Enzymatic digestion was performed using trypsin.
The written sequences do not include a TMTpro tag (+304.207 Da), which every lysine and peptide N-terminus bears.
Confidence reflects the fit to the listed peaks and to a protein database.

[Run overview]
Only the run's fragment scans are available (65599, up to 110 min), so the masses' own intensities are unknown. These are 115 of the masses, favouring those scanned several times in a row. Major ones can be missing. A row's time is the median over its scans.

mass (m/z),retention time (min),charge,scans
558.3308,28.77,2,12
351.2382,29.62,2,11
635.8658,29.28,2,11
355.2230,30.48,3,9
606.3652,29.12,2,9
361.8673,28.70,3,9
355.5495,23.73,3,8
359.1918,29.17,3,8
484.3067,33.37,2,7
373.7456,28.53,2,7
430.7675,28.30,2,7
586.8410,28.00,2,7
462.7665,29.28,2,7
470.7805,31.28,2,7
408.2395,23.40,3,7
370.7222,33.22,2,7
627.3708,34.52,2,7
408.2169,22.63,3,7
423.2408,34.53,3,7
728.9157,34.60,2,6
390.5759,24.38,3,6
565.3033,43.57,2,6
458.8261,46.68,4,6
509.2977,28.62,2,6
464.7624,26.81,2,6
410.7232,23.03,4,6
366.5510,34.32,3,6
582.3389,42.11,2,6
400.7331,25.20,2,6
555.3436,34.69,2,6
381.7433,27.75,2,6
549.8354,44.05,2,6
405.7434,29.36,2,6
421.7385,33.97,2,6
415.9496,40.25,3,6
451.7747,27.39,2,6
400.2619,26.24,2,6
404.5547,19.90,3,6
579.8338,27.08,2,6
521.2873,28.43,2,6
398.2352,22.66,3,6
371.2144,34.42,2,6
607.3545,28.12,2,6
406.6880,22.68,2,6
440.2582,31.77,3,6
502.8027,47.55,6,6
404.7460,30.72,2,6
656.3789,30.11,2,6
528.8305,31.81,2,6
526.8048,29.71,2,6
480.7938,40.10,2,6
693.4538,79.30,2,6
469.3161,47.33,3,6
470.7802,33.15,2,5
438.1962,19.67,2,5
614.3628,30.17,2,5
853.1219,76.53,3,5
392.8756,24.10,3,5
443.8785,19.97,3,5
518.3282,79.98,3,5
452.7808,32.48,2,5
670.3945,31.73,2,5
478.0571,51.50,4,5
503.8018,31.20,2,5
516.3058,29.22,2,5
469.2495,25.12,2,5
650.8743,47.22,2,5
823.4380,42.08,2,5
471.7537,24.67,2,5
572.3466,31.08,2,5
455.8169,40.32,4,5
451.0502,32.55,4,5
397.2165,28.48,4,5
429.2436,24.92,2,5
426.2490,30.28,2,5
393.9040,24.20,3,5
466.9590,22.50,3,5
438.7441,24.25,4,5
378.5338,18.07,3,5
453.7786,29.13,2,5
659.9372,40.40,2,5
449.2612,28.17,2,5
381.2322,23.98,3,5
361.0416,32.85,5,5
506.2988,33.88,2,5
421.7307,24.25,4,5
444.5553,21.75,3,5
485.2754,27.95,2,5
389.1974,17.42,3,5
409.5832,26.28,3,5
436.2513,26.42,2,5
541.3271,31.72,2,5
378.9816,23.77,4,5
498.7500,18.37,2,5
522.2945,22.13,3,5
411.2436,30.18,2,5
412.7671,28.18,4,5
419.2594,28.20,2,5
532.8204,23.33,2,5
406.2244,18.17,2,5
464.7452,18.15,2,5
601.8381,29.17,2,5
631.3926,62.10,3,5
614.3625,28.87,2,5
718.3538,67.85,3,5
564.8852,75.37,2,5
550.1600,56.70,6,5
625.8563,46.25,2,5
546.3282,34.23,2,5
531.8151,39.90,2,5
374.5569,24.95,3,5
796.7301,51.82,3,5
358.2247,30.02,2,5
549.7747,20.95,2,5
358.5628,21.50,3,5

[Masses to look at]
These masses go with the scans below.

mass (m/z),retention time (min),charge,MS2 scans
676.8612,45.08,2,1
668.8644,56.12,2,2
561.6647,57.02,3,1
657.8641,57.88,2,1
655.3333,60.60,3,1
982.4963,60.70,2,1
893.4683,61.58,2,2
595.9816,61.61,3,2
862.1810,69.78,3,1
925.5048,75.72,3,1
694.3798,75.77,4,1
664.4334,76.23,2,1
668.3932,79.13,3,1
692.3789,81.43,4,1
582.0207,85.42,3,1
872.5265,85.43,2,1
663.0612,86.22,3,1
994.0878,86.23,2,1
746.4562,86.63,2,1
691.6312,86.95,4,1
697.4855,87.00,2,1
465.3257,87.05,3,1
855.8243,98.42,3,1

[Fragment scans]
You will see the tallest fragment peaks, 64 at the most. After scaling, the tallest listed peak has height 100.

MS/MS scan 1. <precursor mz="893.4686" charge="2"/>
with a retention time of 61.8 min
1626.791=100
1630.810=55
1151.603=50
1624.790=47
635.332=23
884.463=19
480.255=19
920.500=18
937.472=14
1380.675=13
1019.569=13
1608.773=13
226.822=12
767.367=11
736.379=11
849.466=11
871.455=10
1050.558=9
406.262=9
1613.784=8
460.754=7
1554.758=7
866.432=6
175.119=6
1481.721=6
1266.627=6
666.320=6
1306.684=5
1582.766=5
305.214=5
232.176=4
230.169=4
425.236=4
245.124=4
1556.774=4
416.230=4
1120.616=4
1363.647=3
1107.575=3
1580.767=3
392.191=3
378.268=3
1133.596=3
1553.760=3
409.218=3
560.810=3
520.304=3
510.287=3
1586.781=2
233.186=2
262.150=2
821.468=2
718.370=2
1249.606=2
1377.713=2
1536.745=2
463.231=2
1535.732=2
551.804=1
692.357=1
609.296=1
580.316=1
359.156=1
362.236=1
Interpretation: TNDTLAVTGEAFSR
Confidence in the match: 0.99
Alternative assignments: -
Identified fragments: 175.119 y1, 245.124 y2-17, 262.150 y2, 305.214 intact tag, 359.156 internal TGEA, 378.268 a1, 392.191 y3-17, 406.262 b1, 409.218 y3, 463.231 y4-17, 480.255 y4, 520.304 b2, 609.296 y5, 635.332 b3, 666.320 y6, 718.370 b4-18, 736.379 b4, 767.367 y7, 821.468 a5, 849.466 b5, 866.432 y8, 884.463 prec-18^2+, 920.500 b6, 937.472 y9, 1019.569 b7, 1050.558 y10, 1120.616 b8, 1133.596 y11-18, 1151.603 y11, 1249.606 y12-17, 1266.627 y12, 1306.684 b10, 1363.647 y13-17, 1377.713 b11, 1380.675 y13

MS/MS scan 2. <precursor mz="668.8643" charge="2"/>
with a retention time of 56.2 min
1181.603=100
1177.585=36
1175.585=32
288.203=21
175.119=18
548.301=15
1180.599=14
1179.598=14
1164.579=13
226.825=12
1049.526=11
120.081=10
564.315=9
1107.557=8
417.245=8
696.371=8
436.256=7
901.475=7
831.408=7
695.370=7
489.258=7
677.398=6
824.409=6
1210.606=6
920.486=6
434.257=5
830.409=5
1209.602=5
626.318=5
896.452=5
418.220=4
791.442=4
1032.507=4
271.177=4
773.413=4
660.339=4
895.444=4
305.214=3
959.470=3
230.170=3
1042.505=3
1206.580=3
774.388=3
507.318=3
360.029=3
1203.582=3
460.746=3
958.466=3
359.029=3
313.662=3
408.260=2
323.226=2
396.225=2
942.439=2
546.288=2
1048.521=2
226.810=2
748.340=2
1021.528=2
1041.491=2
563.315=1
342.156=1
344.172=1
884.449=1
Interpretation: MQLNEELR
Confidence in the match: 0.99
Alternative assignments: -
Identified fragments: 175.119 y1, 271.177 y2-17, 288.203 y2, 305.214 intact tag, 408.260 a1, 417.245 y3, 436.256 b1, 546.288 y4, 564.315 b2, 660.339 y5, 677.398 b3, 773.413 y6, 791.442 b4, 884.449 y7-17, 901.475 y7, 920.486 b5, 1021.528 a6, 1032.507 b6-17, 1049.526 b6
Likely also present: ENFEAM[Oxidation]QGFHAGWR/3 at m/z 667.32, with 418.220 y3, 489.258 y4, 548.301 b2, 626.318 y5, 695.370 b3, 824.409 b4, 830.409 y7, 895.444 b5, 958.466 y8

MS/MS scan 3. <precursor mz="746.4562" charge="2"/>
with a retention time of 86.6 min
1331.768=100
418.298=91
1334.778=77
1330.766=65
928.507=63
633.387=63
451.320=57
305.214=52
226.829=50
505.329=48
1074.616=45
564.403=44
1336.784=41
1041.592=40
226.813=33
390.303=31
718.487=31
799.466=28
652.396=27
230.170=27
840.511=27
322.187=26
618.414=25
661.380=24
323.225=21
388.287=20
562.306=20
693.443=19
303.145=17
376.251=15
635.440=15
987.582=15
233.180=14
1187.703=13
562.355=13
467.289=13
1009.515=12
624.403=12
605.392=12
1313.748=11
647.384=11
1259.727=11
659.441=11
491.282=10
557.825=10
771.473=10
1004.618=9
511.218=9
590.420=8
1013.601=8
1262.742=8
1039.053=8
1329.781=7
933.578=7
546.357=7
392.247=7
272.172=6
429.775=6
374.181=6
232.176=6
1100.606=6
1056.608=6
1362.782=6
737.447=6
Interpretation: ISFFEIK
Confidence in the match: 0.99
Alternative assignments: -
Identified fragments: 305.214 intact tag, 390.303 a1, 418.298 b1, 451.320 y1, 505.329 b2, 511.218 internal SFFE, 564.403 y2, 624.403 a3, 652.396 b3, 693.443 y3, 737.447 prec-18^2+, 771.473 a4, 799.466 b4, 840.511 y4, 928.507 b5, 987.582 y5, 1013.601 a6, 1041.592 b6, 1056.608 y6-18, 1074.616 y6

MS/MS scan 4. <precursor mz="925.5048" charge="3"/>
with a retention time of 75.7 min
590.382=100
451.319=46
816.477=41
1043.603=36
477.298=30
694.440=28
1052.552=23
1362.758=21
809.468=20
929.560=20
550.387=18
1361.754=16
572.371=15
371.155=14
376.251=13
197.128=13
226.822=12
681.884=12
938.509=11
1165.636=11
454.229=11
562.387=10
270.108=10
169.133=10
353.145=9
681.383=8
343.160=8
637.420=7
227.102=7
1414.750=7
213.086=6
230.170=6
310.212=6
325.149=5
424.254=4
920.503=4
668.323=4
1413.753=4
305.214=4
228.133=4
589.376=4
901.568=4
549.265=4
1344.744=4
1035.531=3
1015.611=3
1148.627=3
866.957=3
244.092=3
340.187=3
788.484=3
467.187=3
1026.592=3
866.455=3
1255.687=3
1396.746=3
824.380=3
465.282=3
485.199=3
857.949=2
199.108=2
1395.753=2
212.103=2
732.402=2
Interpretation: ATIPEINPDGTPVLNEDGSVK
Confidence in the match: 0.99
Alternative assignments: -
Identified fragments: 169.133 internal PV-28, 197.128 internal PV, 199.108 internal TP, 212.103 internal NP, 213.086 internal PD, 227.102 internal PE, 228.133 internal IN, 244.092 internal NE, 270.108 internal PDG, 305.214 intact tag, 310.212 y3-18^2+, 340.187 internal IPE, 371.155 internal PDGT, 376.251 b1, 424.254 internal PVLN, 451.319 y1, 454.229 internal PEIN, 477.298 b2, 550.387 y2, 562.387 a3, 572.371 b3-18, 590.382 b3, 637.420 y3, 668.323 internal PVLNED, 681.383 y10^2+, 681.884 y10^2+ isotope, 694.440 y4, 788.484 a5, 809.468 y5, 816.477 b5, 857.949 y14-17^2+, 866.455 y14^2+, 866.957 y14^2+ isotope, 901.568 a6, 920.503 y6-18, 929.560 b6, 938.509 y6, 1015.611 a7, 1035.531 y7-17, 1043.603 b7, 1052.552 y7, 1165.636 y8, 1255.687 b9, 1361.754 y10, 1362.758 y10 isotope, 1395.753 b11-18, 1396.746 b11-18 isotope, 1413.753 b11, 1414.750 b11 isotope

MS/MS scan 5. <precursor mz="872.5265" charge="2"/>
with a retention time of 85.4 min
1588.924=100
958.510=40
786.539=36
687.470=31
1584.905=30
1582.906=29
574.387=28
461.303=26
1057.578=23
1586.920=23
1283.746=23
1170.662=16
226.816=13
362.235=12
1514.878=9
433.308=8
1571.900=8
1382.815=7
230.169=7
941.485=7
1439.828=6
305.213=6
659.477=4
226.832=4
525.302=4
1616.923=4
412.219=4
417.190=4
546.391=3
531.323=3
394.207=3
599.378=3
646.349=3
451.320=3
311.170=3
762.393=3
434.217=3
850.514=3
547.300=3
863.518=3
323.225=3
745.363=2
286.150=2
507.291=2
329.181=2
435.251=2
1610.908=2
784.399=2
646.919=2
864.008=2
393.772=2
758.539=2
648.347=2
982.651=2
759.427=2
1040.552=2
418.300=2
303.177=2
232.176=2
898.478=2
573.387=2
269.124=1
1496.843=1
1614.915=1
Interpretation: GVLIVPVNTLMQR
Confidence in the match: 0.99
Alternative assignments: -
Identified fragments: 286.150 y2-17, 303.177 y2, 305.213 intact tag, 311.170 internal PVN, 329.181 internal NTL, 362.235 b1, 412.219 internal PVNT, 417.190 y3-17, 433.308 a2, 434.217 y3, 461.303 b2, 525.302 internal PVNTL, 546.391 a3, 547.300 y4, 574.387 b3, 648.347 y5, 659.477 a4, 687.470 b4, 745.363 y6-17, 758.539 a5, 762.393 y6, 786.539 b5, 863.518 prec-18^2+, 864.008 prec-17^2+, 941.485 y8-17, 958.510 y8, 982.651 b7, 1040.552 y9-17, 1057.578 y9, 1170.662 y10, 1283.746 y11, 1382.815 y12

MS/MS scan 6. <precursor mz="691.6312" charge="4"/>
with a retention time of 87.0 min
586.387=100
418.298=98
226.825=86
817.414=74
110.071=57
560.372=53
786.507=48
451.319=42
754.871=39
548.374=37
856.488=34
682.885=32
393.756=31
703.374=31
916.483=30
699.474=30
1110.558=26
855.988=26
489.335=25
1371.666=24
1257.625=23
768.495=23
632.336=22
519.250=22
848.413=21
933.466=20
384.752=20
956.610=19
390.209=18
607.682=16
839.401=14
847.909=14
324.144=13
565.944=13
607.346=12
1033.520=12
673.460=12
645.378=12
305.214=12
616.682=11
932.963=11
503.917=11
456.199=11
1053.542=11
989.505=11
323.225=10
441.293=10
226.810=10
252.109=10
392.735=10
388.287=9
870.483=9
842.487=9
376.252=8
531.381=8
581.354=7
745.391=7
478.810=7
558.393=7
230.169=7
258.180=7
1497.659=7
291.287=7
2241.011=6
Interpretation: LPALSLGLWHNFGHVNALESQR
Confidence in the match: 0.99
Alternative assignments: -
Identified fragments: 110.071 Imm-H, 252.109 internal HN, 305.214 intact tag, 324.144 internal WH, 390.209 y3, 418.298 b1, 456.199 internal HNFG, 519.250 y4, 558.393 a3, 586.387 b3, 616.682 b14^3+, 632.336 y5, 699.474 b4, 703.374 y6, 754.871 y13^2+, 768.495 b5-18, 786.507 b5, 817.414 y7, 839.401 y14-17^2+, 847.909 y14^2+, 848.413 y14^2+ isotope, 855.988 b13^2+, 856.488 b13^2+ isotope, 916.483 y8, 932.963 y16^2+, 933.466 y16^2+ isotope, 956.610 b7, 989.505 y17^2+, 1053.542 y9, 1110.558 y10, 1257.625 y11, 1371.666 y12

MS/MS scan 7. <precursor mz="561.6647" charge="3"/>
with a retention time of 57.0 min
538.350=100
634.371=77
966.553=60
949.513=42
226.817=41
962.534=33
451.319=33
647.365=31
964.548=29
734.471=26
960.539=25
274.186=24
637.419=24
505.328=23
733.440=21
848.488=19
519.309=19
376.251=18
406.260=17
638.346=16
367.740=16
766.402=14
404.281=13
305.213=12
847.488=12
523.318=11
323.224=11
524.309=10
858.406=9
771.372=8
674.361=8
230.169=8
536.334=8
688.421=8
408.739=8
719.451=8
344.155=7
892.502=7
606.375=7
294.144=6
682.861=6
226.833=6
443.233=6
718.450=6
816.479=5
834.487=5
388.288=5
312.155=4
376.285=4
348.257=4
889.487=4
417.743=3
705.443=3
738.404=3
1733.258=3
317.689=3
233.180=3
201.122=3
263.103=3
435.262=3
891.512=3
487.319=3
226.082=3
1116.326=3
Interpretation: TVEVTDPVSK
Confidence in the match: 0.99
Alternative assignments: -
Identified fragments: 201.122 internal VT, 305.213 intact tag, 312.155 internal DPV, 367.740 y4^2+, 406.260 b1, 451.319 y1, 487.319 b2-18, 505.328 b2, 538.350 y2, 606.375 a3, 634.371 b3, 637.419 y3, 705.443 a4, 733.440 b4, 734.471 y4, 816.479 b5-18, 834.487 b5, 949.513 b6

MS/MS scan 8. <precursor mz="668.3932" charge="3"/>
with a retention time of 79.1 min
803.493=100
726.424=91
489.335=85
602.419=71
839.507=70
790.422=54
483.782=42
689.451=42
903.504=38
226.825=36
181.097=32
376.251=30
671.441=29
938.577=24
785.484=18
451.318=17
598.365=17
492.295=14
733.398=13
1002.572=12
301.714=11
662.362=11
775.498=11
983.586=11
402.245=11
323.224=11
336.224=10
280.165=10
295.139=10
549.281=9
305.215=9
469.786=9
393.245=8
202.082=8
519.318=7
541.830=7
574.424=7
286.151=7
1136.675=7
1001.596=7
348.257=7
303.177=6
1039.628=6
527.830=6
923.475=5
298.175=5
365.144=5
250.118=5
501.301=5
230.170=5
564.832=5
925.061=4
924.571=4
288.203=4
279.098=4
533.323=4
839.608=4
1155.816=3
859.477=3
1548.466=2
Interpretation: ALISNPTVIGAIM[Oxidation]VQR
Confidence in the match: 0.99
Alternative assignments: -
Identified fragments: 202.082 internal SN, 280.165 internal PTV-18, 286.151 y2-17, 298.175 internal PTV, 303.177 y2, 305.215 intact tag, 348.257 a1, 376.251 b1, 402.245 y3, 489.335 b2, 549.281 y4, 574.424 a3, 598.365 y5-64, 602.419 b3, 662.362 y5, 671.441 b4-18, 689.451 b4, 726.424 y7-64, 733.398 y6, 775.498 a5, 785.484 b5-18, 790.422 y7, 803.493 b5, 839.507 y8-64, 903.504 y8, 938.577 y9-64, 983.586 b7-18, 1001.596 b7, 1002.572 y9, 1039.628 y10-64, 1136.675 y11-64

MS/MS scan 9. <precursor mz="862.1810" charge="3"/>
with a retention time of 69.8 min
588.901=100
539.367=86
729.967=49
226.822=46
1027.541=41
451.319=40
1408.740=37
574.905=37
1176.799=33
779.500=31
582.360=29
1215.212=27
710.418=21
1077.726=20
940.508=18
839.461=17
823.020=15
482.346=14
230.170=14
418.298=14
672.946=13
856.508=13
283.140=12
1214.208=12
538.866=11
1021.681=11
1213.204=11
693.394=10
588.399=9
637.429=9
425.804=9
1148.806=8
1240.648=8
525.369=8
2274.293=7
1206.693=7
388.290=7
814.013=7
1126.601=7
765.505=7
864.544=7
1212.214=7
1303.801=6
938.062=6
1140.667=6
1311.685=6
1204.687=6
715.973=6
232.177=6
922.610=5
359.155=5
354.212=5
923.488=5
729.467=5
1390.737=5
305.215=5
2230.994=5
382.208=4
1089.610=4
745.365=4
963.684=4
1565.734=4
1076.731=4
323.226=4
Interpretation: LKLNVPANVSTEQMK
Confidence in the match: 0.99
Alternative assignments: -
Identified fragments: 283.140 internal PAN, 305.215 intact tag, 359.155 internal TEQ, 382.208 internal NVPA, 418.298 b1, 425.804 b2^2+, 451.319 y1, 482.346 b3^2+, 539.367 b4^2+, 582.360 y2, 588.901 b5^2+, 637.429 b6^2+, 672.946 b7^2+, 693.394 y3-17, 710.418 y3, 729.967 b8^2+, 779.500 b9^2+, 814.013 b10-18^2+, 823.020 b10^2+, 839.461 y4, 856.508 prec-17^3+, 864.544 b11-18^2+, 923.488 y5-17, 938.062 b12^2+, 940.508 y5, 963.684 b3, 1027.541 y6, 1077.726 b4, 1126.601 y7, 1148.806 a5, 1176.799 b5, 1240.648 y8, 1311.685 y9, 1390.737 y10-18, 1408.740 y10

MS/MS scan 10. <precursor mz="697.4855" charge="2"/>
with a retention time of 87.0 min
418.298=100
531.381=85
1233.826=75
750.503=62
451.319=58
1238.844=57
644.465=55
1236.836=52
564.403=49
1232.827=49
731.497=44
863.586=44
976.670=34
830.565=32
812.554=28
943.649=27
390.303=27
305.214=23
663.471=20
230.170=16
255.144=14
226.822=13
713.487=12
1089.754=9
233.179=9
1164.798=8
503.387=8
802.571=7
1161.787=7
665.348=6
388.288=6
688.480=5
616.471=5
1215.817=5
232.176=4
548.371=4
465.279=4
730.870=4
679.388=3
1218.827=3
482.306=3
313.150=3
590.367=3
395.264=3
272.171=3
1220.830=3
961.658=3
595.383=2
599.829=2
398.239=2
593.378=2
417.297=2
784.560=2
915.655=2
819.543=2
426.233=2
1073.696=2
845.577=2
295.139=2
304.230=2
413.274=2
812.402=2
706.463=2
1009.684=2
Interpretation: LIISVLK
Confidence in the match: 0.60
Alternative assignments: LILSVIK (prob. 0.35)
Leucine and isoleucine cannot be told apart here.
Identified fragments under the best match: 305.214 intact tag, 390.303 a1, 413.274 internal IISV, 418.298 b1, 451.319 y1, 503.387 a2, 531.381 b2, 564.403 y2, 616.471 a3, 644.465 b3, 663.471 y3, 688.480 prec-18^2+, 713.487 b4-18, 731.497 b4, 750.503 y4, 802.571 a5, 812.554 b5-18, 830.565 b5, 845.577 y5-18, 863.586 y5, 915.655 a6, 943.649 b6, 976.670 y6

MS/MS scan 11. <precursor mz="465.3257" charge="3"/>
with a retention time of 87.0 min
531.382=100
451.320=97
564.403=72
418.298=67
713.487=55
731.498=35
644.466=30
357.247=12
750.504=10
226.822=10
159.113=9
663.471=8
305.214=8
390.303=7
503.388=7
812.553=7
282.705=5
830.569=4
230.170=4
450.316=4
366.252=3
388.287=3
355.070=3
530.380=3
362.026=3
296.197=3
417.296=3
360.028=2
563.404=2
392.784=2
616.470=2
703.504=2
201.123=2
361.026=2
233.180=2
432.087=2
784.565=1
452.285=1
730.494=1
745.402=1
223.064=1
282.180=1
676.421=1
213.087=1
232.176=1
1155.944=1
Interpretation: LIISVLK
Confidence in the match: 0.60
Alternative assignments: LILSVIK (prob. 0.35)
Leucine and isoleucine cannot be told apart here.
Identified fragments under the best match: 201.123 internal IS, 282.705 y2^2+, 305.214 intact tag, 390.303 a1, 418.298 b1, 451.320 y1, 503.388 a2, 531.382 b2, 564.403 y2, 616.470 a3, 644.466 b3, 663.471 y3, 703.504 a4, 713.487 b4-18, 731.498 b4, 750.504 y4, 812.553 b5-18, 830.569 b5

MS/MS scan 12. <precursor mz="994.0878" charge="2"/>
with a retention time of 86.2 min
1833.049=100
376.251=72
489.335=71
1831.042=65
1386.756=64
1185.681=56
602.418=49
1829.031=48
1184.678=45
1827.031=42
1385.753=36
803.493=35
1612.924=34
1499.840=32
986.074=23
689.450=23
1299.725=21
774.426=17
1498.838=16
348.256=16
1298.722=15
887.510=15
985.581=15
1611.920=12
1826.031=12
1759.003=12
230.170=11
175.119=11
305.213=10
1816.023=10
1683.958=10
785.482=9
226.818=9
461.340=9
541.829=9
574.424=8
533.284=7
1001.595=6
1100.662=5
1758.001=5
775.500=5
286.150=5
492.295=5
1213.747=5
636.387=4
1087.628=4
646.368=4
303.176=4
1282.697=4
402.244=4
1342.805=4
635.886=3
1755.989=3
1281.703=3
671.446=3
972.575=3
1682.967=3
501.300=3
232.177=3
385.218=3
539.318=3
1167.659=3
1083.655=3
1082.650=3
Against scan 8, the neutral mass is about 16.00 Da lighter. Shared peaks include scan 8's b1, b2, b3, b4, b5, b7, y2 and y3. Shifted by that mass: that scan's y4 to 533.284, y5 to 646.368, y7 to 774.426, y8 to 887.510.
Interpretation: ALISNPTVIGAIMVQR
Confidence in the match: 0.99
Alternative assignments: -
Identified fragments: 175.119 y1, 286.150 y2-17, 303.176 y2, 305.213 intact tag, 348.256 a1, 376.251 b1, 385.218 y3-17, 402.244 y3, 461.340 a2, 489.335 b2, 533.284 y4, 539.318 internal PTVIGA, 574.424 a3, 602.418 b3, 646.368 y5, 671.446 b4-18, 689.450 b4, 774.426 y7, 775.500 a5, 785.482 b5-18, 803.493 b5, 887.510 y8, 985.581 prec-17^2+, 986.074 prec-17^2+ isotope, 1001.595 b7, 1082.650 b8-18, 1083.655 b8-18 isotope, 1087.628 y10, 1100.662 b8, 1167.659 y11-17, 1184.678 y11, 1185.681 y11 isotope, 1213.747 b9, 1281.703 y12-17, 1282.697 y12-17 isotope, 1298.722 y12, 1299.725 y12 isotope, 1385.753 y13, 1498.838 y14, 1611.920 y15

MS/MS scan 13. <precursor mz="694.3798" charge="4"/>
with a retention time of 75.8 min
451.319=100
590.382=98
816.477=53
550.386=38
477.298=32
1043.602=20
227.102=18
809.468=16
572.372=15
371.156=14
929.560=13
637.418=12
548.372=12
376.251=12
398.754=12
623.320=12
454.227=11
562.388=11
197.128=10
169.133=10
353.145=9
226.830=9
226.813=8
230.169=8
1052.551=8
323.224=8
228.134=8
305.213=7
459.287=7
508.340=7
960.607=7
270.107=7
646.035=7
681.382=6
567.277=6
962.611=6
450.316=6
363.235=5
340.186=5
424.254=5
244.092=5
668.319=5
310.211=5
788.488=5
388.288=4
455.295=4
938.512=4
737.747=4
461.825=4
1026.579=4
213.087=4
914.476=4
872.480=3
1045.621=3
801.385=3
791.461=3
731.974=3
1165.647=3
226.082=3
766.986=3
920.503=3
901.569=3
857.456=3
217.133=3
Same neutral mass as scan 4, in a different charge state and at about the same time. Recurring here: scan 4's b7, y1, y2, y3, y5, y6, y7 and y10^2+.
Interpretation: ATIPEINPDGTPVLNEDGSVK
Confidence in the match: 0.99
Alternative assignments: -
Identified fragments: 169.133 internal PV-28, 197.128 internal PV, 213.087 internal PD, 226.082 internal NE-18, 227.102 internal PE, 228.134 internal IN, 244.092 internal NE, 270.107 internal PDG, 305.213 intact tag, 310.211 y3-18^2+, 340.186 internal IPE, 371.156 internal PDGT, 376.251 b1, 424.254 internal PVLN, 451.319 y1, 454.227 internal PEIN, 459.287 b2-18, 477.298 b2, 550.386 y2, 562.388 a3, 567.277 internal PDGTPV, 572.372 b3-18, 590.382 b3, 637.418 y3, 668.319 internal PVLNED, 681.382 y10^2+, 791.461 y5-18, 809.468 y5, 816.477 b5, 857.456 y14-18^2+, 901.569 a6, 914.476 y15-18^2+, 920.503 y6-18, 929.560 b6, 938.512 y6, 1026.579 b7-17, 1043.602 b7, 1052.551 y7

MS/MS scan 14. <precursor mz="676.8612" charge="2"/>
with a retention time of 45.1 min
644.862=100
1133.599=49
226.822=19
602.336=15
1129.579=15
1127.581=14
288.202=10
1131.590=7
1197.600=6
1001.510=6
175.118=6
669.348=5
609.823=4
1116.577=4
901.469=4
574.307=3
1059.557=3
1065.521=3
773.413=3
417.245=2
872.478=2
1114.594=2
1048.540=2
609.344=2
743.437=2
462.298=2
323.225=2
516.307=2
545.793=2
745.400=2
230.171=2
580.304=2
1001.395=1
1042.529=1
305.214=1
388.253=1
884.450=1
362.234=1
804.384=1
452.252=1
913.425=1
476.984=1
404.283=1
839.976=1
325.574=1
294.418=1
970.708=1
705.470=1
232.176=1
Relative to scan 2, the neutral mass is about 15.99 Da heavier. Shared peaks include scan 2's y1, y2, y3, y6 and y7. Moved by the same mass: that scan's b1 to 452.252, b2 to 580.304, b6 to 1065.521.
Interpretation: M[Oxidation]QLNEELR
Confidence in the match: 0.90
Alternative assignments: -
Identified fragments: 175.118 y1, 288.202 y2, 305.214 intact tag, 417.245 y3, 452.252 b1, 516.307 b2-64, 580.304 b2, 644.862 prec-64^2+, 743.437 b4-64, 773.413 y6, 872.478 b5-64, 884.450 y7-17, 901.469 y7, 1065.521 b6

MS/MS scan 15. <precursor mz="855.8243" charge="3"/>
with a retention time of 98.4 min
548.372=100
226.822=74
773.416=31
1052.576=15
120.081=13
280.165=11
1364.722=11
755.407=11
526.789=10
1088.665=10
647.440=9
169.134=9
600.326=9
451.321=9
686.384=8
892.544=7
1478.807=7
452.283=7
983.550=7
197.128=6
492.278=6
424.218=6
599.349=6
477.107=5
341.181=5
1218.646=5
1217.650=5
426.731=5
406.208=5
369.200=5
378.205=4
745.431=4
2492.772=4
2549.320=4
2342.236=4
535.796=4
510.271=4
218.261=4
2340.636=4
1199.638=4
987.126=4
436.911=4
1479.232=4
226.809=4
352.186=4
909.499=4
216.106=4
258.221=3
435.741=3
Interpretation: FFSSPLSFFLPVGSTVPK
Confidence in the match: 0.99
Alternative assignments: -
Identified fragments: 120.081 Imm-F, 169.134 internal PV-28, 197.128 internal PV, 341.181 internal PVGS, 451.321 y1, 452.283 b1, 548.372 y2, 599.349 b2, 647.440 y3, 686.384 b3, 755.407 b4-18, 773.416 b4, 892.544 y6, 983.550 b6, 1052.576 b7-18, 1088.665 y8, 1199.638 b8-18, 1217.650 b8, 1218.646 b8 isotope, 1364.722 b9

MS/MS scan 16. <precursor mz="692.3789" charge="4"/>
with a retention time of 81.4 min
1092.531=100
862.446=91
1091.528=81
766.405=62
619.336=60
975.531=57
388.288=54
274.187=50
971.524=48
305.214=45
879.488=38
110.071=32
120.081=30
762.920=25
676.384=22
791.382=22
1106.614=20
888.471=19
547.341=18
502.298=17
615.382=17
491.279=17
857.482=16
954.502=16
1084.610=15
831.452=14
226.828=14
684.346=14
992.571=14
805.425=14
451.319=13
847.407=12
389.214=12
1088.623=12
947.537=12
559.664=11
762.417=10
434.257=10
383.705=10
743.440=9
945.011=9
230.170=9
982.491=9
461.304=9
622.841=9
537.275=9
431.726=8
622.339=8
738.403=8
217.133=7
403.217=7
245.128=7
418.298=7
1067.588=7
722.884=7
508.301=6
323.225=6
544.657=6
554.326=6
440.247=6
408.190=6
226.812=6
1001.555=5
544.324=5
Interpretation: GEQFLINHKPFYFTGFGR
Confidence in the match: 0.99
Alternative assignments: -
Identified fragments: 110.071 Imm-H, 120.081 Imm-F, 217.133 internal PF-28, 245.128 internal PF, 305.214 intact tag, 408.190 internal PFY, 491.279 b2, 502.298 internal QFLI, 537.275 y5, 619.336 b3, 622.339 b8^2+, 622.841 b8^2+ isotope, 684.346 y6, 762.417 y10^2+, 766.405 b4, 847.407 y7, 879.488 b5, 992.571 b6, 1091.528 y9, 1092.531 y9 isotope, 1106.614 b7

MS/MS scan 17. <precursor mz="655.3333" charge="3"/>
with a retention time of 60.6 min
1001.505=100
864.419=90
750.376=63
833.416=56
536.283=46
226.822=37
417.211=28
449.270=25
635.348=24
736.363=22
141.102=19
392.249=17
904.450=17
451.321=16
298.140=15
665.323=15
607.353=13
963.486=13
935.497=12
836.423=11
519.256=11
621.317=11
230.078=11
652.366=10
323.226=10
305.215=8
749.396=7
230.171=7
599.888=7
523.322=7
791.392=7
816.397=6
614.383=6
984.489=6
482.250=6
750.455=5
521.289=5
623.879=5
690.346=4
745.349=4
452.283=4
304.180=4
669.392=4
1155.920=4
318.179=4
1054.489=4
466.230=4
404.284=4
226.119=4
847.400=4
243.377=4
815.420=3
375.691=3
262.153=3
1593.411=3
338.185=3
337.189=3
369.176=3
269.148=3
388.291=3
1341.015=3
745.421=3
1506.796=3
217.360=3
Interpretation: SGWDNVPAPAEPTYR
Confidence in the match: 0.99
Alternative assignments: -
Identified fragments: 230.078 internal DN, 298.140 internal PAE, 305.215 intact tag, 337.189 internal PAPA, 338.185 y2, 369.176 internal APAE, 392.249 b1, 417.211 y7^2+, 449.270 b2, 466.230 internal PAPAE, 519.256 y4-17, 536.283 y4, 607.353 a3, 635.348 b3, 665.323 y5, 736.363 y6, 750.376 b4, 816.397 y7-17, 833.416 y7, 836.423 a5, 864.419 b5, 904.450 y8, 935.497 a6, 963.486 b6, 1001.505 y9

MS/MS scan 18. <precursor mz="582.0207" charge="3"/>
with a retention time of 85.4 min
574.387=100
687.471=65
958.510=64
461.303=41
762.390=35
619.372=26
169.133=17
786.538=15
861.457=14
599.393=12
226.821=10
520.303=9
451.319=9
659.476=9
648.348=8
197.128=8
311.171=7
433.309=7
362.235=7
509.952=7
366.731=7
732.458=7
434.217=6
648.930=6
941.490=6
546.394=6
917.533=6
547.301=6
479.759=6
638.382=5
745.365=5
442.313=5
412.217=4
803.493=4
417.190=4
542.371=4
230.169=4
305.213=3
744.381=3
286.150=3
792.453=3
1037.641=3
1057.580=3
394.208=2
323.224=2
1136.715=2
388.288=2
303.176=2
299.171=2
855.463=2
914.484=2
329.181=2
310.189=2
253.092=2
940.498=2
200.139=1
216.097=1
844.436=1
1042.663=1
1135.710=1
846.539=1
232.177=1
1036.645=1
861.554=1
The same neutral mass as scan 5, in a different charge state and at about the same time. The peaks in common include scan 5's b5, y2, y3, y4, y5, y6, y8 and y9.
Interpretation: GVLIVPVNTLMQR
Confidence in the match: 0.99
Alternative assignments: -
Identified fragments: 169.133 internal VP-28, 197.128 internal VP, 216.097 internal NT, 286.150 y2-17, 303.176 y2, 305.213 intact tag, 311.171 internal PVN, 329.181 internal NTL, 362.235 b1, 412.217 internal PVNT, 417.190 y3-17, 433.309 a2, 434.217 y3, 461.303 b2, 479.759 y8^2+, 546.394 a3, 547.301 y4, 574.387 b3, 648.348 y5, 659.476 a4, 687.471 b4, 744.381 y6-18, 745.365 y6-17, 762.390 y6, 786.538 b5, 844.436 y7-17, 861.457 y7, 940.498 y8-18, 941.490 y8-17, 958.510 y8, 1057.580 y9

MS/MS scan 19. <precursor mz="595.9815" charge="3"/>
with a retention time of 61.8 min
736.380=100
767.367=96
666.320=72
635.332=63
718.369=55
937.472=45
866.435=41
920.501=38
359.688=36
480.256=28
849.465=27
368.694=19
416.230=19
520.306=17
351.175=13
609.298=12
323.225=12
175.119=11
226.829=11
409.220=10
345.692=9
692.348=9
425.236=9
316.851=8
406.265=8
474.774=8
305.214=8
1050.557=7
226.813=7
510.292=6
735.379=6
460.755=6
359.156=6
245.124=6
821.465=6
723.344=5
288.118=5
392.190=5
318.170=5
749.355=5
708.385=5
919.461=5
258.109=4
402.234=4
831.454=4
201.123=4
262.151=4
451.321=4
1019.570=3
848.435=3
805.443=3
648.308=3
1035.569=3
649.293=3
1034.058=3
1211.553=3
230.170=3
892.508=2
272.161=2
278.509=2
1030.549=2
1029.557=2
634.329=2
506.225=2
The same neutral mass as scan 1, at another charge and at about the same time. The peaks in common include scan 1's y3, y4, y5, y6, y7, y8, y9 and y10.
Interpretation: TNDTLAVTGEAFSR
Confidence in the match: 0.99
Alternative assignments: -
Identified fragments: 175.119 y1, 201.123 internal VT, 245.124 y2-17, 258.109 internal GEA, 262.151 y2, 272.161 internal AVT, 288.118 internal TGE, 305.214 intact tag, 359.156 internal TGEA, 392.190 y3-17, 406.265 b1, 409.220 y3, 480.256 y4, 520.306 b2, 609.298 y5, 635.332 b3, 648.308 y6-18, 649.293 y6-17, 666.320 y6, 708.385 a4, 718.369 b4-18, 736.380 b4, 749.355 y7-18, 767.367 y7, 821.465 a5, 831.454 b5-18, 849.465 b5, 866.435 y8, 892.508 a6, 919.461 y9-18, 920.501 b6, 937.472 y9, 1019.570 b7, 1050.557 y10

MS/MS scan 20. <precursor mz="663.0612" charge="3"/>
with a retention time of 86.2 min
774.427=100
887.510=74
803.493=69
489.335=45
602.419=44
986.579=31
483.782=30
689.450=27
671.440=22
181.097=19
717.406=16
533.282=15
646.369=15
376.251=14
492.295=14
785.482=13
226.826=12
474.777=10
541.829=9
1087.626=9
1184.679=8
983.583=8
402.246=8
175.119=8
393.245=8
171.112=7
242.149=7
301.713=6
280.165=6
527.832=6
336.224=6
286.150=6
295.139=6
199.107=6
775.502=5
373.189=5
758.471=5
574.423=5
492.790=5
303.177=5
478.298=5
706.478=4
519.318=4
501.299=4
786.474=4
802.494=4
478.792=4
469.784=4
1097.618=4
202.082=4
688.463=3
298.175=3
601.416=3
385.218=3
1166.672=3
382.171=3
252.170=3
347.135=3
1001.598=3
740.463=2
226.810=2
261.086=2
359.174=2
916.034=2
Same neutral mass as scan 12, in a different charge state and at about the same time. The peaks in common include scan 12's y2, y3, y4, y5, y7, y8, y10 and y11.
Interpretation: ALISNPTVIGAIMVQR
Confidence in the match: 0.99
Alternative assignments: -
Identified fragments: 171.112 internal IG, 175.119 y1, 181.097 internal PT-18, 199.107 internal PT, 202.082 internal SN, 242.149 internal IGA, 280.165 internal PTV-18, 286.150 y2-17, 298.175 internal PTV, 303.177 y2, 359.174 internal MVQ, 373.189 internal GAIM, 376.251 b1, 385.218 y3-17, 402.246 y3, 489.335 b2, 533.282 y4, 574.423 a3, 602.419 b3, 646.369 y5, 671.440 b4-18, 689.450 b4, 717.406 y6, 774.427 y7, 775.502 a5, 785.482 b5-18, 786.474 b5-17, 803.493 b5, 887.510 y8, 983.583 b7-18, 986.579 y9, 1001.598 b7, 1087.626 y10, 1166.672 y11-18, 1184.679 y11

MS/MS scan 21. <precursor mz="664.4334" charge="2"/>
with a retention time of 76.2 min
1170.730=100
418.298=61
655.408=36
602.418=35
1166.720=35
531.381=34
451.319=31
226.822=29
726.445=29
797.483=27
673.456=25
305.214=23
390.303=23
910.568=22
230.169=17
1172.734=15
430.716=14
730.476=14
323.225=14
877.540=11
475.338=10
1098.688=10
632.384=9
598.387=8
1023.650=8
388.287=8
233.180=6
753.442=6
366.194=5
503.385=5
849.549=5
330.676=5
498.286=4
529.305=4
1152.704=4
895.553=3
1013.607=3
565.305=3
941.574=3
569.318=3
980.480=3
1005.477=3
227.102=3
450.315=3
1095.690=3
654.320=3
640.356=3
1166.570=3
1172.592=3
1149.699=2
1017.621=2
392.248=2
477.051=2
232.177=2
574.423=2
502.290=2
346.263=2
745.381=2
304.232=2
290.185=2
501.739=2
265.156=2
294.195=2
Interpretation: LLAAGFK
Confidence in the match: 0.99
Alternative assignments: -
Identified fragments: 305.214 intact tag, 390.303 a1, 418.298 b1, 451.319 y1, 503.385 a2, 531.381 b2, 574.423 a3, 598.387 y2, 602.418 b3, 655.408 y3, 673.456 b4, 726.445 y4, 730.476 b5, 797.483 y5, 849.549 a6, 877.540 b6, 910.568 y6

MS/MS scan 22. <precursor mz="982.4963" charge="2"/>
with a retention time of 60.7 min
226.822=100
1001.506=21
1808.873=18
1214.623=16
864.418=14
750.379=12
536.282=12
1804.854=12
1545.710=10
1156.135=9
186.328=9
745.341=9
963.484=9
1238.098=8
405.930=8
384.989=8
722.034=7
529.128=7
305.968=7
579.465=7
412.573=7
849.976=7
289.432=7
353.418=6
Same neutral mass as scan 17, in a different charge state and at about the same time. The peaks in common include scan 17's b4, b5, b6, y4 and y9.
Interpretation: SGWDNVPAPAEPTYR
Confidence in the match: 0.90
Alternative assignments: -
Identified fragments: 536.282 y4, 750.379 b4, 864.418 b5, 963.484 b6, 1001.506 y9, 1214.623 y11

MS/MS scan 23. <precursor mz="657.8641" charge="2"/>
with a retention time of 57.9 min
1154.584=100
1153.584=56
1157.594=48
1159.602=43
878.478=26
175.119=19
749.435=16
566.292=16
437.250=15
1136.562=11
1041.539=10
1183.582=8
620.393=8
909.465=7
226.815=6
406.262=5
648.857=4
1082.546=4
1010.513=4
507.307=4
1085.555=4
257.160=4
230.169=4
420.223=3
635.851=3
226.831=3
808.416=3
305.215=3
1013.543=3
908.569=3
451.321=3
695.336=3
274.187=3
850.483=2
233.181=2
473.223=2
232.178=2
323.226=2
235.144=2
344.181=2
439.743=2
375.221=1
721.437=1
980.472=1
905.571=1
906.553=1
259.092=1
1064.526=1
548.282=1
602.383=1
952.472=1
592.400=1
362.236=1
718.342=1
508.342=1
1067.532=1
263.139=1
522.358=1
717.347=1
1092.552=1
Interpretation: TTLEEYVR
Confidence in the match: 0.99
Alternative assignments: -
Identified fragments: 175.119 y1, 257.160 y2-17, 274.187 y2, 305.215 intact tag, 344.181 internal TLE, 406.262 b1, 420.223 y3-17, 437.250 y3, 473.223 internal TLEE, 507.307 b2, 548.282 y4-18, 566.292 y4, 592.400 a3, 602.383 b3-18, 620.393 b3, 648.857 prec-18^2+, 695.336 y5, 721.437 a4, 749.435 b4, 808.416 y6, 850.483 a5, 878.478 b5, 909.465 y7, 1013.543 a6, 1041.539 b6

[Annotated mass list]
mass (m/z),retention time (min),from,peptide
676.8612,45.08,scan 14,M[Oxidation]QLNEELR
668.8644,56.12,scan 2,MQLNEELR
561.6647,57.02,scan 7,TVEVTDPVSK
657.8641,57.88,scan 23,TTLEEYVR
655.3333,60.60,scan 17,SGWDNVPAPAEPTYR
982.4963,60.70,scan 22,SGWDNVPAPAEPTYR
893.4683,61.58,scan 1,TNDTLAVTGEAFSR
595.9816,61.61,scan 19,TNDTLAVTGEAFSR
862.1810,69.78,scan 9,LKLNVPANVSTEQMK
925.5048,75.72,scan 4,ATIPEINPDGTPVLNEDGSVK
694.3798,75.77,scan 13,ATIPEINPDGTPVLNEDGSVK
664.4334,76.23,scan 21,LLAAGFK
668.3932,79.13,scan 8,ALISNPTVIGAIM[Oxidation]VQR
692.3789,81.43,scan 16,GEQFLINHKPFYFTGFGR
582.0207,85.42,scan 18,GVLIVPVNTLMQR
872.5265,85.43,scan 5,GVLIVPVNTLMQR
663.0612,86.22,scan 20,ALISNPTVIGAIMVQR
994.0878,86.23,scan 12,ALISNPTVIGAIMVQR
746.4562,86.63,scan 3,ISFFEIK
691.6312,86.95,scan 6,LPALSLGLWHNFGHVNALESQR
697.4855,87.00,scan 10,LIISVLK (I or L uncertain)
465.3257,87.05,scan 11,LIISVLK (I or L uncertain)
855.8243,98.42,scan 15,FFSSPLSFFLPVGSTVPK